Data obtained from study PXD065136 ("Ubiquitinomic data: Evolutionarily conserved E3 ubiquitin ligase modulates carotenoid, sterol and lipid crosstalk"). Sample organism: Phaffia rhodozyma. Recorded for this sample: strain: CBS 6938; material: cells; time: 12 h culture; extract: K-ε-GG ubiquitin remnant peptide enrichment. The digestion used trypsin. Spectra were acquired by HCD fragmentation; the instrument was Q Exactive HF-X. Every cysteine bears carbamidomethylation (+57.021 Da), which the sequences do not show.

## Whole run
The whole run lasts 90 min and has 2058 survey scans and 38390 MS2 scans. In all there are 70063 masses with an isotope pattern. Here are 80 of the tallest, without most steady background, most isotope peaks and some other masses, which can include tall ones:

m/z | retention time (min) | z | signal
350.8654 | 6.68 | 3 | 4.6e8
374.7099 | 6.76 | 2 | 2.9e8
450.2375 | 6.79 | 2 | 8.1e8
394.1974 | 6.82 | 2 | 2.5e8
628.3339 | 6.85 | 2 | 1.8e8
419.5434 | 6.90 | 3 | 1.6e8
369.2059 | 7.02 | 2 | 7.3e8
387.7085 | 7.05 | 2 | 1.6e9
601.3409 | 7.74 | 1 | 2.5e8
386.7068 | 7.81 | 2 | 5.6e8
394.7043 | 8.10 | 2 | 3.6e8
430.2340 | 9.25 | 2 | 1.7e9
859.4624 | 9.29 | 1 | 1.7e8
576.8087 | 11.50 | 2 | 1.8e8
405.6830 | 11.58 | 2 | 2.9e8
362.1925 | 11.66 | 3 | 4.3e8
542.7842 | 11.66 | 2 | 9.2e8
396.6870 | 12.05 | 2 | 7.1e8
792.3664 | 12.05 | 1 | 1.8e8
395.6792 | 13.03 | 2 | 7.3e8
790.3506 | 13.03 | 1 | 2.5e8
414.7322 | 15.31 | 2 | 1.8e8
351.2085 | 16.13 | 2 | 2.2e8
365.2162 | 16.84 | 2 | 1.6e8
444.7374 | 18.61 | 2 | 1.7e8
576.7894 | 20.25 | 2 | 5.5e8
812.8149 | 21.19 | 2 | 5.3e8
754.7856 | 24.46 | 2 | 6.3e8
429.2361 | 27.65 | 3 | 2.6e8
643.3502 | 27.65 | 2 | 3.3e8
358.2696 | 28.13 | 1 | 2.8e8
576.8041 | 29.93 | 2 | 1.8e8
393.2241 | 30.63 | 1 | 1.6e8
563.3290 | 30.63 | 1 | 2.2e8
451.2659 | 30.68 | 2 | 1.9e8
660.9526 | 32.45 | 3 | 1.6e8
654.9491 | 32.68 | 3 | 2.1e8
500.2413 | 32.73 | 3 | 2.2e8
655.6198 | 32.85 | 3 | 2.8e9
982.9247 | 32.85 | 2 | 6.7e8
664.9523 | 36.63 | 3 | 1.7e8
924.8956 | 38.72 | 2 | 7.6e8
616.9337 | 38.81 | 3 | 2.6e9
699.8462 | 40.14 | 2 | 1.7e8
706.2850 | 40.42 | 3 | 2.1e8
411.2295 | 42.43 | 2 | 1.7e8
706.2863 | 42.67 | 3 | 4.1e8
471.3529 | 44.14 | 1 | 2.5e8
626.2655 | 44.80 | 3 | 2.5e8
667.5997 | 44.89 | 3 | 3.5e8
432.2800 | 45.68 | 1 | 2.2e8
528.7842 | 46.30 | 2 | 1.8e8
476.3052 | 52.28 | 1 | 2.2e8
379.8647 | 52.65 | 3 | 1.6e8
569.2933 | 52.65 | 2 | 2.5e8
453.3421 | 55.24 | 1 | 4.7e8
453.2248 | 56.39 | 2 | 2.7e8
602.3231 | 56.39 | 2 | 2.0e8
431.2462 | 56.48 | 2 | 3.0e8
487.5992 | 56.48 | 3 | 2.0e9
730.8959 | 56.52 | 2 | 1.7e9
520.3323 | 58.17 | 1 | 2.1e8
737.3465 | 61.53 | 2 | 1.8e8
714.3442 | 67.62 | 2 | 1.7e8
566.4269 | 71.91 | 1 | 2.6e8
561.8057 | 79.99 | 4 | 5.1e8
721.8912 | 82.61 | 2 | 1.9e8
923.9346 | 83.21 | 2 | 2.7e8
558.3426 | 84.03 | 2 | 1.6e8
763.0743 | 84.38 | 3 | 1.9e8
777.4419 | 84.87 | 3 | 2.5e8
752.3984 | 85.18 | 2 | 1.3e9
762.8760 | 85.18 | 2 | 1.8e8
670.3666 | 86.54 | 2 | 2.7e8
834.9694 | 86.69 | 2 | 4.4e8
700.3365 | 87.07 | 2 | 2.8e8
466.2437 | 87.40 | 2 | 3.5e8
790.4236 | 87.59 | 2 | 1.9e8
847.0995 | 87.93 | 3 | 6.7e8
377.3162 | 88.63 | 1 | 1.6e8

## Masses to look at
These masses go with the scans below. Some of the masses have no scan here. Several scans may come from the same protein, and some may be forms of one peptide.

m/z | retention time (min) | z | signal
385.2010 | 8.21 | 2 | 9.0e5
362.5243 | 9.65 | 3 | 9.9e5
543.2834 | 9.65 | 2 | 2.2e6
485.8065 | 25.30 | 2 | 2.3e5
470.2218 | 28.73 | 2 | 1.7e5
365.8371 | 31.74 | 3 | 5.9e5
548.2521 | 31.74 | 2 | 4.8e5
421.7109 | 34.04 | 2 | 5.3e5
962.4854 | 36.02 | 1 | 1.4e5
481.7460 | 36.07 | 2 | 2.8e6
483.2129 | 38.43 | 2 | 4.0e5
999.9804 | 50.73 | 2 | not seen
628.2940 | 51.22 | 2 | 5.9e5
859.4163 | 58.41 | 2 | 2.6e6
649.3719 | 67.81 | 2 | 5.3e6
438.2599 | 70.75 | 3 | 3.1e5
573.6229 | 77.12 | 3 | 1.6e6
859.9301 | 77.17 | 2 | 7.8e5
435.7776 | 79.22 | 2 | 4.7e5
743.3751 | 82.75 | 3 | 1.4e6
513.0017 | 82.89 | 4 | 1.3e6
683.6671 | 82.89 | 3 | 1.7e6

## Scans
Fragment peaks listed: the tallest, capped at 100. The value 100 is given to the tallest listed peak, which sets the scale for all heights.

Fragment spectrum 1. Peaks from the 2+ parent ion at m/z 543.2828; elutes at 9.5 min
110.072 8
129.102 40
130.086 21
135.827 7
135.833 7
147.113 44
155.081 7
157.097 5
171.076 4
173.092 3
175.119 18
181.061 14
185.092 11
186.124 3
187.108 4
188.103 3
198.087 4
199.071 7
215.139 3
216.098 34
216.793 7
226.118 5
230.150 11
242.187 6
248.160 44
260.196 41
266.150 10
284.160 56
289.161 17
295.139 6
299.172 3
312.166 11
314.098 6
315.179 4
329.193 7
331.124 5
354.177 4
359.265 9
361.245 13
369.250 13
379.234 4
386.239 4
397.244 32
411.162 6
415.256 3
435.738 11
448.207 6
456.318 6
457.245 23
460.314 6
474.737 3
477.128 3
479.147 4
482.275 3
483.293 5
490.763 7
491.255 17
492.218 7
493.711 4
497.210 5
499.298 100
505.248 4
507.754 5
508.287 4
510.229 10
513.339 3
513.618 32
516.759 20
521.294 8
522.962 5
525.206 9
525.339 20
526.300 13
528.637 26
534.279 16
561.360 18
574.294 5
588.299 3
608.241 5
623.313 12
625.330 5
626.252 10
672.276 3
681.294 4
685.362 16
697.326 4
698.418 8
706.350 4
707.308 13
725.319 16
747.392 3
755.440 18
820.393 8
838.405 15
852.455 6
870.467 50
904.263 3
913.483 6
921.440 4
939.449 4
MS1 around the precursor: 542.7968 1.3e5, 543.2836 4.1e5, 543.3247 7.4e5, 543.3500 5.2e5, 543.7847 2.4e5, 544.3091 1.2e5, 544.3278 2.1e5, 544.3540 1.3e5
Ions assigned: 110.072 = imm H, 129.102 = y1-H2O, 130.086 = y1-NH3, 147.113 = y1, 188.103 = a2, 198.087 = b2-H2O, 199.071 = b2-NH3, 216.098 = b2, 230.150 = y2-H2O, 248.160 = y2, 314.098 = b3-NH3, 331.124 = b3, 361.245 = y3, 411.162 = int. DGHT, 415.256 = int. TVIT, 435.738 = y8++, 460.314 = y4, 490.763 = y9-H2O++, 491.255 = y9-NH3++, 497.210 = a5, 525.206 = b5, 534.279 = prec-H2O++, 561.360 = y5, 608.241 = b6-H2O, 626.252 = b6, 697.326 = a7, 698.418 = y6, 707.308 = b7-H2O, 725.319 = b7, 755.440 = y7, 820.393 = b8-H2O, 838.405 = b8, 852.455 = y8-H2O, 870.467 = y8, 921.440 = b9-H2O, 939.449 = b9
Proposed sequence: SQDGHTVITK
Estimated confidence: confident
Source protein: Acetyl CoA carboxylase (A0A0F7SL53, Phaffia rhodozyma)

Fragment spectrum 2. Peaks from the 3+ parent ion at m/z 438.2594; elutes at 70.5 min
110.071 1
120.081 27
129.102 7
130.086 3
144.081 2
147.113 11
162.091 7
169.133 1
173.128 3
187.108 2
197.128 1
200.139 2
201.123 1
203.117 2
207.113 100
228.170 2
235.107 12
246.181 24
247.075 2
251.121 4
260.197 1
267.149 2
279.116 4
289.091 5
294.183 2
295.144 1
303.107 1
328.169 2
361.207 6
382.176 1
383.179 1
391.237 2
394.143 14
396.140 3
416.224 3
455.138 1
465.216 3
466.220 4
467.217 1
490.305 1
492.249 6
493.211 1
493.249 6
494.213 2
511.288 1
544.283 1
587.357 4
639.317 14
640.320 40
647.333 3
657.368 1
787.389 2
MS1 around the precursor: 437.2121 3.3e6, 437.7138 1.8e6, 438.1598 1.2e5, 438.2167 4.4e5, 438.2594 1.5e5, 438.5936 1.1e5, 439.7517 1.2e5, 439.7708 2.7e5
Ions assigned: 129.102 = y1-H2O, 130.086 = y1-NH3, 147.113 = y1, 260.197 = y2, 294.183 = y5++, 391.237 = y3, 490.305 = y4, 587.357 = y5
Proposed sequence: AEK(+114.04)IGLPVMIK
Estimated confidence: probable
Source protein: Acetyl CoA carboxylase (A0A0F7SL53, Phaffia rhodozyma)

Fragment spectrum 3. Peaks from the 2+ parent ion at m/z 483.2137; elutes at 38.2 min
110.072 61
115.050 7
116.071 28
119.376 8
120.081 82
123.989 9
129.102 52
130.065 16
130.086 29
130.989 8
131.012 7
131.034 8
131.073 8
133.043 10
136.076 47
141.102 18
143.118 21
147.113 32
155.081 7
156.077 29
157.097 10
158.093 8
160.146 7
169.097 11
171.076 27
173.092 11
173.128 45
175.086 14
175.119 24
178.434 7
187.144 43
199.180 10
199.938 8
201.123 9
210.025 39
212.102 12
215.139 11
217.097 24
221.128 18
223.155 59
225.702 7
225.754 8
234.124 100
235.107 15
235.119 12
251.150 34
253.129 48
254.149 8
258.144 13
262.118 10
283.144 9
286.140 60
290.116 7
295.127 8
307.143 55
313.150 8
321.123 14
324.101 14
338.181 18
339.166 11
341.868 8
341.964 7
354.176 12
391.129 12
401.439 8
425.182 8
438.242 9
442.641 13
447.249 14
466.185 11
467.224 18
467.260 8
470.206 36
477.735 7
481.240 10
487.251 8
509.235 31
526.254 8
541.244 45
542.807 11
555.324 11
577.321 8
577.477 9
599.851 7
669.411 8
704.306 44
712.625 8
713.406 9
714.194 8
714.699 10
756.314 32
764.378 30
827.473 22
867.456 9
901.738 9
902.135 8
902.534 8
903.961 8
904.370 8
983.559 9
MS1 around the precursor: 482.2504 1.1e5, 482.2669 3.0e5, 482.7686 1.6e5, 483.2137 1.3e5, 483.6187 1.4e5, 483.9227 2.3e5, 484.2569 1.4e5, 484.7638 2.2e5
Ions assigned: 120.081 = imm F, 129.102 = y1-H2O, 130.086 = y1-NH3, 133.043 = imm C(cam), 136.076 = imm Y, 147.113 = y1, 234.124 = a2, 262.118 = b2, 290.116 = y2-NH3, 307.143 = y2, 425.182 = b3, 470.206 = y3, 541.244 = y4, 704.306 = y5
Proposed sequence: NFYAYCK
Estimated confidence: confident
Source protein: -diketo-5-methylthio-1-phosphopentane phosphatase (A0A0F7SY36, Phaffia rhodozyma)

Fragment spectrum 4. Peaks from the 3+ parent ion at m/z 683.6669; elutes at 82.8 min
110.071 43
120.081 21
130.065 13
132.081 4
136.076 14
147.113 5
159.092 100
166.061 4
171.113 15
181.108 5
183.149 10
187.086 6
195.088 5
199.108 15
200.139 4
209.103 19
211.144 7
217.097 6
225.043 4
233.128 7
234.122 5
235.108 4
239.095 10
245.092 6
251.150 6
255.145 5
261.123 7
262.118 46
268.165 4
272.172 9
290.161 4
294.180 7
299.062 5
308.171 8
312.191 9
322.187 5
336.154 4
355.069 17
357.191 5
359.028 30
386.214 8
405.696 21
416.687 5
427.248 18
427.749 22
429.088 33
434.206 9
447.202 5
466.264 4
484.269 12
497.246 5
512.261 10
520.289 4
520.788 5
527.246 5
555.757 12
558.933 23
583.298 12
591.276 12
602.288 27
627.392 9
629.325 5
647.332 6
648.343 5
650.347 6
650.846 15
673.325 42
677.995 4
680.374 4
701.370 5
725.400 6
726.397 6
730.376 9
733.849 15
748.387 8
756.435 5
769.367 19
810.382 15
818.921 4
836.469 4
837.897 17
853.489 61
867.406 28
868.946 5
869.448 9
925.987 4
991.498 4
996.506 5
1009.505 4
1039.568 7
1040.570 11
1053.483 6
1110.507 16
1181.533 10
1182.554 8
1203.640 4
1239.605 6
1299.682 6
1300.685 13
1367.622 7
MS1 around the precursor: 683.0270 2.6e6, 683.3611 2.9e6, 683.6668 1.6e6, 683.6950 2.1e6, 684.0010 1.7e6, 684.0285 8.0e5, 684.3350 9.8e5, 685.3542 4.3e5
Ions assigned: 110.071 = imm H, 120.081 = imm F, 159.092 = imm W, 171.113 = int. AV, 181.108 = int. HA-CO, 195.088 = int. GH, 209.103 = int. HA, 234.122 = a2, 245.092 = b2-NH3, 251.150 = int. IH, 255.145 = y2-NH3, 262.118 = b2, 272.172 = y2, 308.171 = int. HAV, 322.187 = int. IHA, 357.191 = b3-H2O, 386.214 = y3, 405.696 = y7++, 434.206 = y8++, 484.269 = a4, 497.246 = y4-H2O, 512.261 = b4, 527.246 = y9++, 555.757 = y10++, 558.933 = y15+++, 583.298 = b5, 591.276 = y11++, 602.288 = y5, 673.325 = y6, 677.995 = prec-NH3+++, 733.849 = y13++, 769.367 = y14++, 810.382 = y7, 837.897 = y15++, 867.406 = y8, 996.506 = b9, 1053.483 = y9, 1110.507 = y10, 1181.533 = y11, 1239.605 = b11, 1367.622 = y12
Proposed sequence: FNIHAVWAGWGHASENPR
Estimated confidence: confident
Source protein: Acetyl CoA carboxylase (A0A0F7SL53, Phaffia rhodozyma)

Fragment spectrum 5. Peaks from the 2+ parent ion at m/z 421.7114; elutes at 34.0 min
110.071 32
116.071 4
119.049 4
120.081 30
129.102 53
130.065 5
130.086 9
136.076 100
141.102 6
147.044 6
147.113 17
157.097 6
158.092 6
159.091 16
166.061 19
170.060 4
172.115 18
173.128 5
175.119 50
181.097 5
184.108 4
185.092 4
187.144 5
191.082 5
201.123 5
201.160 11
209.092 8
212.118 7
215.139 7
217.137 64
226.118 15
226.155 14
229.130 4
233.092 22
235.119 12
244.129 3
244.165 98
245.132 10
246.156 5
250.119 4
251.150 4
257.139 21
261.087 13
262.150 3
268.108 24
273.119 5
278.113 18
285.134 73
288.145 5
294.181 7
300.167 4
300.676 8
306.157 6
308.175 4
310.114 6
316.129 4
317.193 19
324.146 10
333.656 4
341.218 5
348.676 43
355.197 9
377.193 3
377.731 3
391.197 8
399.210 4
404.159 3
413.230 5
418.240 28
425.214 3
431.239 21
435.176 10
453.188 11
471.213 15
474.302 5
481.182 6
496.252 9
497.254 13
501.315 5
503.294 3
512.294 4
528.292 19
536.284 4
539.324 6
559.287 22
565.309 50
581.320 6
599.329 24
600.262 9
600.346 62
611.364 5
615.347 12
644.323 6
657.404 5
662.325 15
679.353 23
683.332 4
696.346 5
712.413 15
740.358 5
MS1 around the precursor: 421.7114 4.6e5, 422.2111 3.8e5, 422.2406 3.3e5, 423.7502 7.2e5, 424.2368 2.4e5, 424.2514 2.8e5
Ions assigned: 120.081 = imm F, 136.076 = imm Y, 158.092 = y1-NH3, 175.119 = y1, 226.118 = int. TAA-H2O, 229.130 = y2-NH3, 244.129 = int. TAA, 246.156 = y2, 250.119 = a2, 261.087 = b2-NH3, 278.113 = b2, 300.167 = y3-NH3, 317.193 = y3, 391.197 = int. FTAA, 418.240 = y4, 565.309 = y5, 662.325 = y6-NH3, 679.353 = y6
Proposed sequence: YNFTAAR
Estimated confidence: confident
Source protein: Acetyl CoA carboxylase (A0A0F7SL53, Phaffia rhodozyma)

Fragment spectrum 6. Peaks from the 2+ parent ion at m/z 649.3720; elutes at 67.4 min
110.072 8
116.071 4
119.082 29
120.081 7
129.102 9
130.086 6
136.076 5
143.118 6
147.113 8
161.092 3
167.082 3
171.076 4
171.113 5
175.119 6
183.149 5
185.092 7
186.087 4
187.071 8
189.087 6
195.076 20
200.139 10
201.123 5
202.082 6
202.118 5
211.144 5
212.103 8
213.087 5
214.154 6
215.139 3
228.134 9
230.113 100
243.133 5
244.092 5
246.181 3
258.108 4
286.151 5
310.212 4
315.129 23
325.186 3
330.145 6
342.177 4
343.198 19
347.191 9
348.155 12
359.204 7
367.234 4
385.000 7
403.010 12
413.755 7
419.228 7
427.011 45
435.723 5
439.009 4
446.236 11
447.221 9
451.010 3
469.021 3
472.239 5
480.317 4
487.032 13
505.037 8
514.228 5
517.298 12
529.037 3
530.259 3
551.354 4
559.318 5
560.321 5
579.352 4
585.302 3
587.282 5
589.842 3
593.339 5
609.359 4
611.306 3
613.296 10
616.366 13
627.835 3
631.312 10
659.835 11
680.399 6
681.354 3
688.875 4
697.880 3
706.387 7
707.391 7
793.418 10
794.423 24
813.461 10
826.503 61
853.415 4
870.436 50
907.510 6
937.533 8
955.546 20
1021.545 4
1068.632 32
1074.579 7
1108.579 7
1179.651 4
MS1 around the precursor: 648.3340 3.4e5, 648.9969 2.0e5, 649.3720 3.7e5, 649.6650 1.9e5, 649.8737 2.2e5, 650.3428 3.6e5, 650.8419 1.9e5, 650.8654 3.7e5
Ions assigned: 129.102 = y1-H2O, 130.086 = y1-NH3, 147.113 = y1, 202.118 = a2, 212.103 = b2-H2O, 213.087 = b2-NH3, 230.113 = b2, 310.212 = int. PIV, 325.186 = b3-H2O, 343.198 = b3, 347.191 = y3, 367.234 = int. PIVG, 413.755 = y8++, 472.239 = b4, 480.317 = int. PIVGI, 517.298 = y5, 551.354 = int. PIVGIA, 589.842 = y11-H2O++, 616.366 = y6, 826.503 = y8, 937.533 = y9-H2O, 955.546 = y9, 1068.632 = y10, 1179.651 = y11-NH3
Proposed sequence: TQIEPIVGIAEK
Estimated confidence: confident
Source protein: Acetyl CoA carboxylase (A0A0F7SL53, Phaffia rhodozyma)

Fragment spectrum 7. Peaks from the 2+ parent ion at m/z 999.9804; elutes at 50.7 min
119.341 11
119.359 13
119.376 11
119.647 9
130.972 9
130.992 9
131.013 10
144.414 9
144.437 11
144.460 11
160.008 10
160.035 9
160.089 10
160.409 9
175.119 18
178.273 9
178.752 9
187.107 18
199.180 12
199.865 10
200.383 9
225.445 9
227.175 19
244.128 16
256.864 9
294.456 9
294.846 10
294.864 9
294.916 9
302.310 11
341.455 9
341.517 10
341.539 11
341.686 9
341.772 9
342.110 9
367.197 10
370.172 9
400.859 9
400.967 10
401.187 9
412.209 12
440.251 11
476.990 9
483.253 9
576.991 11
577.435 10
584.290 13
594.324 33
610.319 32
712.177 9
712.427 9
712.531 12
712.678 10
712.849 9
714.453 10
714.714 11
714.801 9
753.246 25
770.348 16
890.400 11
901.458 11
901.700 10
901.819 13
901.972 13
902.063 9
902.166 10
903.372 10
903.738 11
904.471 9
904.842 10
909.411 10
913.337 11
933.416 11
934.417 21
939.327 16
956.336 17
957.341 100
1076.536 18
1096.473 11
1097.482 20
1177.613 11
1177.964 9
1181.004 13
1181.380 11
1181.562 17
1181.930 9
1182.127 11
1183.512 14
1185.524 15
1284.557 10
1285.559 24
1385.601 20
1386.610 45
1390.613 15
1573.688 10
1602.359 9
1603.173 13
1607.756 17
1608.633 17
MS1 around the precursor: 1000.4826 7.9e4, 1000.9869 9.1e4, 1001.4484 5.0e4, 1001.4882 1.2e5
Ions assigned: 175.119 = y1, 199.180 = a2, 227.175 = b2, 584.290 = y6, 770.348 = y8, 933.416 = y9, 1096.473 = y10, 1183.512 = y11, 1284.557 = y12, 1385.601 = y13
Proposed sequence: ILNSSVTTSYYGETGGGHR
Estimated confidence: probable
Source protein: Acetyl CoA carboxylase (A0A0F7SL53, Phaffia rhodozyma)

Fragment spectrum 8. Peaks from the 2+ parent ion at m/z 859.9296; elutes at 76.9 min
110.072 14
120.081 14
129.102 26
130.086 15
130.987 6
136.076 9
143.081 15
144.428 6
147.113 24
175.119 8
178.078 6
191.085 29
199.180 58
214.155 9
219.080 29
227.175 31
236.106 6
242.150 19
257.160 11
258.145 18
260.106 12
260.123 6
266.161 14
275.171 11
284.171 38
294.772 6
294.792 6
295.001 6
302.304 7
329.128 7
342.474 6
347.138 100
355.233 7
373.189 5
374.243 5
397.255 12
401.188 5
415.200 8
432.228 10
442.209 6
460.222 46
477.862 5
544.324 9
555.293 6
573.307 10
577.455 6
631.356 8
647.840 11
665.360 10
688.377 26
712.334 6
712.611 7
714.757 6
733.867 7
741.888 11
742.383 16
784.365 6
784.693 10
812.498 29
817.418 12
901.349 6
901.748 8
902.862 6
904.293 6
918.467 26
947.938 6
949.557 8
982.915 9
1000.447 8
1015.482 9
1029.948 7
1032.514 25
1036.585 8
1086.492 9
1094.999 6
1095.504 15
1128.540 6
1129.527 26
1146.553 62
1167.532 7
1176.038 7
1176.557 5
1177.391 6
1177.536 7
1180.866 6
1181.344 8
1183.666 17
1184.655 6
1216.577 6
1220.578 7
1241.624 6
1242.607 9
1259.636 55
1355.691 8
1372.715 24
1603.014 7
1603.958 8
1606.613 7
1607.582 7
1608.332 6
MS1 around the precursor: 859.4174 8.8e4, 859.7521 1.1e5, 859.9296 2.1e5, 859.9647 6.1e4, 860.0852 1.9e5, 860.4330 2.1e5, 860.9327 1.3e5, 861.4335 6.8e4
Ions assigned: 110.072 = imm H, 120.081 = imm F, 129.102 = y1-H2O, 130.086 = y1-NH3, 147.113 = y1, 191.085 = a2, 199.180 = int. LL-CO, 214.155 = int. QL-CO, 219.080 = b2, 227.175 = int. LL, 242.150 = int. QL, 260.106 = int. MQ, 266.161 = y2-H2O, 284.171 = y2, 329.128 = b3-H2O, 347.138 = b3, 355.233 = int. QLL, 373.189 = int. MQL, 397.255 = y3, 432.228 = a4, 442.209 = b4-H2O, 460.222 = b4, 544.324 = y4, 555.293 = b5-H2O, 573.307 = b5, 631.356 = y5, 688.377 = y6, 741.888 = y13-H2O++, 742.383 = y13-NH3++, 784.365 = b7-NH3, 817.418 = y7, 918.467 = y8, 1015.482 = y9-NH3, 1032.514 = y9, 1128.540 = y10-H2O, 1129.527 = y10-NH3, 1146.553 = y10, 1241.624 = y11-H2O, 1242.607 = y11-NH3, 1259.636 = y11, 1355.691 = y12-NH3, 1372.715 = y12
Proposed sequence: SMQLLNNTEGSFLHK
Estimated confidence: confident
Source protein: Acetyl CoA carboxylase (A0A0F7SL53, Phaffia rhodozyma)

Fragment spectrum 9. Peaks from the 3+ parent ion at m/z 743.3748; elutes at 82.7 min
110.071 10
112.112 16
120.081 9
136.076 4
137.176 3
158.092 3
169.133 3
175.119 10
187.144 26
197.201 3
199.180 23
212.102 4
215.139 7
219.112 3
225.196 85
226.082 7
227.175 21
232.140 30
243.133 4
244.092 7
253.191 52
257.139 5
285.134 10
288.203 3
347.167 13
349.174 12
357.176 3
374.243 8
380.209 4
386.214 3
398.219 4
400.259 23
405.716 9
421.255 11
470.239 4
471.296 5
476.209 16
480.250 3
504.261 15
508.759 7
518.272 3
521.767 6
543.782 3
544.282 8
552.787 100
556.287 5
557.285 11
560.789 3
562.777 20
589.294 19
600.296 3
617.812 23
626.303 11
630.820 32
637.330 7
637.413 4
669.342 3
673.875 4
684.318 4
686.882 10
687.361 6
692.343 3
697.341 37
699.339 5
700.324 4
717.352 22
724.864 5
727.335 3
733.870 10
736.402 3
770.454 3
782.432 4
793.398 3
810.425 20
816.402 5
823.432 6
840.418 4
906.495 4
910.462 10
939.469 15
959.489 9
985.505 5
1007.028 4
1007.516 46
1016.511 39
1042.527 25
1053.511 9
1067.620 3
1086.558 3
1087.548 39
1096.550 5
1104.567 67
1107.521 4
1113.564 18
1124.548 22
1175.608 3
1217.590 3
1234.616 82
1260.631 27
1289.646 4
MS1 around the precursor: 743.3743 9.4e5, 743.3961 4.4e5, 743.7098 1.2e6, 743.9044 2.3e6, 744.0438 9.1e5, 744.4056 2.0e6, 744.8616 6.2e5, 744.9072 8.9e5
Ions assigned: 110.071 = imm H, 120.081 = imm F, 158.092 = y1-NH3, 175.119 = y1, 215.139 = int. LE-CO, 226.082 = int. EN-H2O, 243.133 = int. LE, 244.092 = int. EN, 257.139 = a2, 285.134 = b2, 349.174 = b7++, 357.176 = int. LEN, 380.209 = b3-H2O, 398.219 = b3, 405.716 = b8++, 421.255 = y3, 470.239 = b9++, 504.261 = y9++, 518.272 = y4-H2O, 543.782 = y10-H2O++, 552.787 = y10++, 562.777 = b11++, 626.303 = b6, 637.330 = y5, 669.342 = a7, 697.341 = b7, 736.402 = y6, 782.432 = a8, 793.398 = b8-NH3, 810.425 = b8, 823.432 = y7, 910.462 = y8, 939.469 = b9, 1007.516 = y9, 1053.511 = b10, 1086.558 = y10-H2O, 1087.548 = y10-NH3, 1096.550 = a11, 1104.567 = y10, 1107.521 = b11-NH3, 1124.548 = b11, 1175.608 = y11, 1289.646 = y12
Proposed sequence: HFIGGNALENAPPSSVTDFVR
Estimated confidence: confident
Source protein: Acetyl CoA carboxylase (A0A0F7SL53, Phaffia rhodozyma)

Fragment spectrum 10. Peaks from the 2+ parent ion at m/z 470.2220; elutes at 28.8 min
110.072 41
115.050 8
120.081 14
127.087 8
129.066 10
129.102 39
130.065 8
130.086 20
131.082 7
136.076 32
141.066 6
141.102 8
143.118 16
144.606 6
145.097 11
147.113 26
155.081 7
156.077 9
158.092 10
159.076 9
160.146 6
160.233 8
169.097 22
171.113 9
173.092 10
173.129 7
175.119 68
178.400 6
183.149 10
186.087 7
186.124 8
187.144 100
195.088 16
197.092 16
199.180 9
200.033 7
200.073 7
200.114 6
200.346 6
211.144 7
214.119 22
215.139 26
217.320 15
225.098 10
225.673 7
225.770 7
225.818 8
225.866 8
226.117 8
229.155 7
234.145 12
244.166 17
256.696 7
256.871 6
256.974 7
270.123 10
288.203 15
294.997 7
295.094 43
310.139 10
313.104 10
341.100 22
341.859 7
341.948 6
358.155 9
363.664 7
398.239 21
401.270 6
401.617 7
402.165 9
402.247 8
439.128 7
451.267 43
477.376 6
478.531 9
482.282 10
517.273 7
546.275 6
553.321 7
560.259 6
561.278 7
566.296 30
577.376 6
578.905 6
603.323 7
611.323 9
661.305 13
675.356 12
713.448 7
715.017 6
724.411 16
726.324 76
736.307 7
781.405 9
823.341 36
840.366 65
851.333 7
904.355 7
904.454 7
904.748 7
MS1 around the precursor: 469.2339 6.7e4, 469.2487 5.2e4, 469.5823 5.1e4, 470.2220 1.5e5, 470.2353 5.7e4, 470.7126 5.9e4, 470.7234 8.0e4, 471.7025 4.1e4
Ions assigned: 136.076 = imm Y, 158.092 = y1-NH3, 175.119 = y1, 186.124 = a2, 197.092 = b2-NH3, 214.119 = b2, 288.203 = y2, 363.664 = y5++, 439.128 = int. CDY, 451.267 = y3, 566.296 = y4, 726.324 = y5, 823.341 = y6-NH3, 840.366 = y6
Proposed sequence: VNCDYIR
Estimated confidence: confident
Source protein: Acetyl CoA carboxylase (A0A0F7SL53, Phaffia rhodozyma)

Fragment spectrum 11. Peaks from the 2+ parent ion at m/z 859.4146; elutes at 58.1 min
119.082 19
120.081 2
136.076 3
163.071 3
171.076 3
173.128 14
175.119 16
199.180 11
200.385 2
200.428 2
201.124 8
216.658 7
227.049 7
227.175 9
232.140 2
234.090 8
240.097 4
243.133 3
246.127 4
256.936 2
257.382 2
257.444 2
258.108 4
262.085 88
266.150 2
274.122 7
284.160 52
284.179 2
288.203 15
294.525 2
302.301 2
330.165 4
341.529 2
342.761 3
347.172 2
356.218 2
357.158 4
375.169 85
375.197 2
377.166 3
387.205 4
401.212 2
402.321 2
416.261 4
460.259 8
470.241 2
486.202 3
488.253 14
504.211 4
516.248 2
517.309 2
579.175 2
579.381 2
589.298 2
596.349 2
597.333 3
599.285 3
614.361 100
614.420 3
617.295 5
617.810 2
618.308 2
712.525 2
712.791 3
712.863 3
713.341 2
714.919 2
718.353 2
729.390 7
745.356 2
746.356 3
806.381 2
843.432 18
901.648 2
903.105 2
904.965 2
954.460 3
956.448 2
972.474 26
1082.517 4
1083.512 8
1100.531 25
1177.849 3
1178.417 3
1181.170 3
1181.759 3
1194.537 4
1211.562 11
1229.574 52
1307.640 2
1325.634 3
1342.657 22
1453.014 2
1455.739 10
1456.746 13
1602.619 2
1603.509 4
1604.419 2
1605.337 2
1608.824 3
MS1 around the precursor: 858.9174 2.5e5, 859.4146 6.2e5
Ions assigned: 175.119 = y1, 199.180 = int. LI-CO, 227.175 = int. LI, 234.090 = a2, 240.097 = int. EQ-H2O, 243.133 = int. IE, 246.127 = int. CL-CO, 258.108 = int. EQ, 262.085 = b2, 274.122 = int. CL, 288.203 = y2, 347.172 = a3, 356.218 = int. LIE, 357.158 = b3-H2O, 375.169 = b3, 387.205 = int. CLI, 416.261 = y3, 460.259 = a4, 470.241 = b4-H2O, 488.253 = b4, 516.248 = int. CLIE, 517.309 = y4, 589.298 = a5, 596.349 = y5-H2O, 597.333 = y5-NH3, 599.285 = b5-H2O, 614.361 = y5, 617.295 = b5, 729.390 = y6, 745.356 = b6, 746.356 = b6 iso1, 843.432 = y7, 954.460 = y8-H2O, 972.474 = y8, 1082.517 = y9-H2O, 1083.512 = y9-NH3, 1100.531 = y9, 1211.562 = y10-H2O, 1229.574 = y10, 1325.634 = y11-NH3, 1342.657 = y11, 1455.739 = y12, 1456.746 = y12 iso1
Proposed sequence: TCLIEQENDPTQLR selected as M+1
Estimated confidence: confident
Source protein: Acetyl CoA carboxylase (A0A0F7SL53, Phaffia rhodozyma)

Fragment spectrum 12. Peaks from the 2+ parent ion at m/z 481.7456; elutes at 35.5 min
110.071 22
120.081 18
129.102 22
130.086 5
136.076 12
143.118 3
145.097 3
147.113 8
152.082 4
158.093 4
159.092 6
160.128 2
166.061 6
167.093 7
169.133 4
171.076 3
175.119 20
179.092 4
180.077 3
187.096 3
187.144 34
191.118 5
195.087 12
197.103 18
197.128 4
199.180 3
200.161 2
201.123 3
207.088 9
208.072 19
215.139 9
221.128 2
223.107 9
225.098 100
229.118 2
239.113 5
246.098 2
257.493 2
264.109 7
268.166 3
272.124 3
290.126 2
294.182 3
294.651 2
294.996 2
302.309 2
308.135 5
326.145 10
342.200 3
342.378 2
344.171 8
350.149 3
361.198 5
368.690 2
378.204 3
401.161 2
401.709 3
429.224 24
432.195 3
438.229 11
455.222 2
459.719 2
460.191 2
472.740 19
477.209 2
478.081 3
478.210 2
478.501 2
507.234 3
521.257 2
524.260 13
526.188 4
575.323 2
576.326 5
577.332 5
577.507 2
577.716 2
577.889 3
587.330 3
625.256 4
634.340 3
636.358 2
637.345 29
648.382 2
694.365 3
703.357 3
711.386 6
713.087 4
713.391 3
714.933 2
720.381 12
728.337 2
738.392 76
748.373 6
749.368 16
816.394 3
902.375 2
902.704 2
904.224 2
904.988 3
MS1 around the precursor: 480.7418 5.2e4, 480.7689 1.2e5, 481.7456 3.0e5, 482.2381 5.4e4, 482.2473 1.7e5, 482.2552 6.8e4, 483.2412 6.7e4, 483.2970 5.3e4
Ions assigned: 110.071 = imm H, 136.076 = imm Y, 158.093 = y1-NH3, 159.092 = imm W, 175.119 = y1, 187.144 = int. TL-CO, 197.103 = a2, 197.128 = int. TL-H2O, 207.088 = b2-H2O, 215.139 = int. TL, 225.098 = b2, 239.113 = int. HT, 308.135 = b3-H2O, 326.145 = b3, 344.171 = y2-NH3, 350.149 = int. YW, 361.198 = y2, 378.204 = int. TLY, 429.224 = y6-H2O++, 438.229 = y6++, 472.740 = prec-H2O++, 507.234 = y3-NH3, 524.260 = y3, 637.345 = y4, 720.381 = y5-H2O, 738.392 = y5
Proposed sequence: SHTLYWR
Estimated confidence: confident
Source protein: Acetyl CoA carboxylase (A0A0F7SL53, Phaffia rhodozyma)

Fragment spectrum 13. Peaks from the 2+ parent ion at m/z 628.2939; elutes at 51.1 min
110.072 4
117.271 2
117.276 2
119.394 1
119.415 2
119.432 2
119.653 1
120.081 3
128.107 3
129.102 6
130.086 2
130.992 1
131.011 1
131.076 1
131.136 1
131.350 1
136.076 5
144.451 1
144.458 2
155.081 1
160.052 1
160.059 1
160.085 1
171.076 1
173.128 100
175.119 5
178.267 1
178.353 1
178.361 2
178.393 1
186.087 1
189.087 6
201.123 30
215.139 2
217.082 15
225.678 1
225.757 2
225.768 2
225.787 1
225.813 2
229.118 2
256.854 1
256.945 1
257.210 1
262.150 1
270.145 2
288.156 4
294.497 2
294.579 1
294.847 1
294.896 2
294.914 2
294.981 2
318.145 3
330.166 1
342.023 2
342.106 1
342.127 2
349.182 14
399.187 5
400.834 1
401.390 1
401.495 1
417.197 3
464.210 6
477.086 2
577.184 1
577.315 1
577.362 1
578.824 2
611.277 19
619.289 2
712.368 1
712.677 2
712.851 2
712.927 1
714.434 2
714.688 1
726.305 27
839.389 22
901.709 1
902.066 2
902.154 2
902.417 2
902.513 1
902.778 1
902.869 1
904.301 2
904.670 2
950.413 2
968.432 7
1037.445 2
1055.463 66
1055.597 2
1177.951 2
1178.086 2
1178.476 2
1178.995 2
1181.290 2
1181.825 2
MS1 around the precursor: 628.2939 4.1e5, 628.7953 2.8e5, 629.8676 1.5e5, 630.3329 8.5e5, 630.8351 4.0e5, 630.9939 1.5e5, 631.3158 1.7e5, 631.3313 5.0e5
Ions assigned: 120.081 = imm F, 173.128 = a2, 175.119 = y1, 189.087 = int. SE-CO, 201.123 = b2, 217.082 = int. SE, 229.118 = int. ID, 262.150 = y2, 270.145 = b3-H2O, 288.156 = b3, 330.166 = int. SEI, 349.182 = y3, 399.187 = b4-H2O, 417.197 = b4, 464.210 = y4, 611.277 = y5, 619.289 = prec-H2O++, 726.305 = y6, 839.389 = y7, 950.413 = y8-H2O, 968.432 = y8, 1037.445 = y9-H2O, 1055.463 = y9
Proposed sequence: TVSEIDFDSSR
Estimated confidence: confident
Source protein: Acetyl CoA carboxylase (A0A0F7SL53, Phaffia rhodozyma)

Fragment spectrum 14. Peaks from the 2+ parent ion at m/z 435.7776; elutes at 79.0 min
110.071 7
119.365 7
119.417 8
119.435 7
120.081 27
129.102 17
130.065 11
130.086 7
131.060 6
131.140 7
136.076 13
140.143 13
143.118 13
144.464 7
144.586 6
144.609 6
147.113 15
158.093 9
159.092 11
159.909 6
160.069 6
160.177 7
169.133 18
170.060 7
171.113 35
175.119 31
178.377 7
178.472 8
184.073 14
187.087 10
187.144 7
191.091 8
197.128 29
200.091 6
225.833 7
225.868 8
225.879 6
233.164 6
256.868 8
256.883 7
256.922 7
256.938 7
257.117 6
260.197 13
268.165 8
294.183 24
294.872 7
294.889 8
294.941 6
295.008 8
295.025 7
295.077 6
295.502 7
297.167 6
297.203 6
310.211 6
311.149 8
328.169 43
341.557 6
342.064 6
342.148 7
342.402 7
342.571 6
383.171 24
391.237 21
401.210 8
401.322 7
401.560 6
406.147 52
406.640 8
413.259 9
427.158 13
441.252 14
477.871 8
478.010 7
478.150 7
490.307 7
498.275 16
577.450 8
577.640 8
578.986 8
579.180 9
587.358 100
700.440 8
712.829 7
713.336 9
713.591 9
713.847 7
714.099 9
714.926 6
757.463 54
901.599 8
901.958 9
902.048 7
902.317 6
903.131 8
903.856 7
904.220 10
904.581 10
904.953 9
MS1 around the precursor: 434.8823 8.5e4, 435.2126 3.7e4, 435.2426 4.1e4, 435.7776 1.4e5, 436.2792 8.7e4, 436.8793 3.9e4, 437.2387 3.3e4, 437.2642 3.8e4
Relative to scan 2, this peptide measures about 442.22 Da lighter. Recurring here: scan 2's y1, y2, y3, y4, y5 and y5++.
Ions assigned: 129.102 = y1-H2O, 130.086 = y1-NH3, 143.118 = a2, 147.113 = y1, 171.113 = b2, 260.197 = y2, 268.165 = int. GLP, 294.183 = y5++, 310.211 = int. LPV, 328.169 = int. PVM, 391.237 = y3, 441.252 = int. LPVM, 490.307 = y4, 587.358 = y5, 700.440 = y6, 757.463 = y7
Proposed sequence: IGLPVMIK
Estimated confidence: confident
Source protein: Acetyl CoA carboxylase (A0A0F7SL53, Phaffia rhodozyma)

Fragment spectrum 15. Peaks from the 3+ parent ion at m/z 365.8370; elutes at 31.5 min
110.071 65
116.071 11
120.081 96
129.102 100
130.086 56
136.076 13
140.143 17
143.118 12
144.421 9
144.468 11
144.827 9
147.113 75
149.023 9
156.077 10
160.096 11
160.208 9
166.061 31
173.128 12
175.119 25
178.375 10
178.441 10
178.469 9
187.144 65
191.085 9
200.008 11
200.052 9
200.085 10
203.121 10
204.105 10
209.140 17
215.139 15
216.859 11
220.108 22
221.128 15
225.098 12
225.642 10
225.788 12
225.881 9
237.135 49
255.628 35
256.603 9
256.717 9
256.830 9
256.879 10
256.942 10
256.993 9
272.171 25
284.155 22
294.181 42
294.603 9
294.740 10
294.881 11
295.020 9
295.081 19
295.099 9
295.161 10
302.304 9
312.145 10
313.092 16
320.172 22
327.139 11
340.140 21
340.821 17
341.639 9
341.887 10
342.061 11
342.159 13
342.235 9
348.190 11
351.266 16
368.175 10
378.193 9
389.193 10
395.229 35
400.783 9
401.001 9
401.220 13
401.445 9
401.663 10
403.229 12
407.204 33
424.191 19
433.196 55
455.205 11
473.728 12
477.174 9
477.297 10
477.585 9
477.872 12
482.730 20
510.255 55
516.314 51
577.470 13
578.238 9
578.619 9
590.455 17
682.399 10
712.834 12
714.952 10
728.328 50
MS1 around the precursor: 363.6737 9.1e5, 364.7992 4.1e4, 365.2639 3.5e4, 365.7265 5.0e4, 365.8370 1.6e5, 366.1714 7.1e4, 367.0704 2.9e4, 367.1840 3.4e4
Ions assigned: 110.071 = imm H, 120.081 = imm F, 129.102 = y1-H2O, 130.086 = y1-NH3, 147.113 = y1, 203.121 = a2, 255.628 = y4++, 294.181 = y2, 312.145 = y5-H2O++, 368.175 = b3, 395.229 = y3, 401.663 = b7++, 424.191 = y7-H2O++, 433.196 = y7++, 455.205 = b4, 473.728 = y8-H2O++, 482.730 = y8++, 510.255 = y4, 728.328 = y6
Proposed sequence: MVHSMDTFK
Estimated confidence: confident
Source protein: Acetyl CoA carboxylase (A0A0F7SL53, Phaffia rhodozyma)

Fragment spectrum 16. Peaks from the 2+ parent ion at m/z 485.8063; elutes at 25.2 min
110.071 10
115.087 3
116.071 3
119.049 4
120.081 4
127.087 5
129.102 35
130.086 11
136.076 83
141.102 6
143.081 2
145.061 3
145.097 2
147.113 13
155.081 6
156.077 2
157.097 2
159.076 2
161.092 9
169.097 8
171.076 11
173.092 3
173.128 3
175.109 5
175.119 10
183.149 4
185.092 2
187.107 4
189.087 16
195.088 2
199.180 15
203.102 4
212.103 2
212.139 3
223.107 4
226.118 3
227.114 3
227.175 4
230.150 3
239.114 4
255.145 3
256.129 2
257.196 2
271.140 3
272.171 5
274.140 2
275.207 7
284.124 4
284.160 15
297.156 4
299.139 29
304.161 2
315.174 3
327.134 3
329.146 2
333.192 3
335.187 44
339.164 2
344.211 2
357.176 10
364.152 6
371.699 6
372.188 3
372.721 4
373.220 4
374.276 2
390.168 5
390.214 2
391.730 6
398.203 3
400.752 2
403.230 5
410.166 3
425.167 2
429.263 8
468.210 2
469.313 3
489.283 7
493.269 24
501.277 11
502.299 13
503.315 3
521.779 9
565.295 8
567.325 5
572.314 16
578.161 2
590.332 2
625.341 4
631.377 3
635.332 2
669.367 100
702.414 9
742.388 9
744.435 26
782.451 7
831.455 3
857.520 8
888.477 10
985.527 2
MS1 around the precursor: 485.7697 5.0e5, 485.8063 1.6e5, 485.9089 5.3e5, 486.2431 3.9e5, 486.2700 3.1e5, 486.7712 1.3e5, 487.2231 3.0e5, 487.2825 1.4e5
Ions assigned: 175.119 = y1, 199.180 = a2, 227.175 = b2, 304.161 = y2, 372.721 = y5++, 403.230 = y3, 429.263 = y6++, 469.313 = b3, 502.299 = y4, 744.435 = y5, 857.520 = y6
Proposed sequence: ILK(+114.04)VVER
Estimated confidence: probable
Source protein: Acetyl CoA carboxylase (A0A0F7SL53, Phaffia rhodozyma)
Probable co-eluting peptide: YYSGPGEAQEVKK (3+), giving 147.113 = y1, 275.207 = y2, 327.134 = b2, 374.276 = y3, 503.315 = y4, 631.377 = y5, 702.414 = y6, 831.455 = y7, 888.477 = y8, 985.527 = y9

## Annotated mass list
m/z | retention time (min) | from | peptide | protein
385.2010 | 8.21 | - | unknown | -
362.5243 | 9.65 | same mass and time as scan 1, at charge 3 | SQDGHTVITK | Acetyl CoA carboxylase (A0A0F7SL53)
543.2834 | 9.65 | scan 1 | SQDGHTVITK | Acetyl CoA carboxylase (A0A0F7SL53)
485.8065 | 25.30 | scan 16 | ILK(+114.04)VVER | Acetyl CoA carboxylase (A0A0F7SL53)
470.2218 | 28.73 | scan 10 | VNCDYIR | Acetyl CoA carboxylase (A0A0F7SL53)
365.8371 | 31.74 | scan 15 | MVHSMDTFK | Acetyl CoA carboxylase (A0A0F7SL53)
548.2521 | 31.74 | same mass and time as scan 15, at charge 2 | MVHSMDTFK | Acetyl CoA carboxylase (A0A0F7SL53)
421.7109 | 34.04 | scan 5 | YNFTAAR | Acetyl CoA carboxylase (A0A0F7SL53)
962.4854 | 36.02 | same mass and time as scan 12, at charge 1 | SHTLYWR | Acetyl CoA carboxylase (A0A0F7SL53)
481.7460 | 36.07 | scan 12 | SHTLYWR | Acetyl CoA carboxylase (A0A0F7SL53)
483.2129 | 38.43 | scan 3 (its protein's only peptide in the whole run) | NFYAYCK | -diketo-5-methylthio-1-phosphopentane phosphatase (A0A0F7SY36) (rests on one peptide)
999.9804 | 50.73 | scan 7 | ILNSSVTTSYYGETGGGHR | Acetyl CoA carboxylase (A0A0F7SL53)
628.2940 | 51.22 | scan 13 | TVSEIDFDSSR | Acetyl CoA carboxylase (A0A0F7SL53)
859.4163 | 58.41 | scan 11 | TCLIEQENDPTQLR selected as M+1 | Acetyl CoA carboxylase (A0A0F7SL53)
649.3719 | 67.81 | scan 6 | TQIEPIVGIAEK | Acetyl CoA carboxylase (A0A0F7SL53)
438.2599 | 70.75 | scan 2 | AEK(+114.04)IGLPVMIK | Acetyl CoA carboxylase (A0A0F7SL53)
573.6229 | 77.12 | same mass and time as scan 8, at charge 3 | SMQLLNNTEGSFLHK | Acetyl CoA carboxylase (A0A0F7SL53)
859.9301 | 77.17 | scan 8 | SMQLLNNTEGSFLHK | Acetyl CoA carboxylase (A0A0F7SL53)
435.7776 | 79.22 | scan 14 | IGLPVMIK | Acetyl CoA carboxylase (A0A0F7SL53)
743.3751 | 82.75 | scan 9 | HFIGGNALENAPPSSVTDFVR | Acetyl CoA carboxylase (A0A0F7SL53)
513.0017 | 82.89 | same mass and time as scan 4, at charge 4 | FNIHAVWAGWGHASENPR | Acetyl CoA carboxylase (A0A0F7SL53)
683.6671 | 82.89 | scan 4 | FNIHAVWAGWGHASENPR | Acetyl CoA carboxylase (A0A0F7SL53)

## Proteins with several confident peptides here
- Scans 1, 2, 4, 5, 6, 7, 8, 9, 10, 11, 12, 13, 14, 15 and 16: 15 peptides of Acetyl CoA carboxylase (A0A0F7SL53, Phaffia rhodozyma). These scans cover residues 10-40, 84-90, 120-137, 220-230, 242-250, 406-416, 608-614, 649-655, 669-682, 859-865, 880-891, 967-981 and 1025-1043 of its 2214 residues.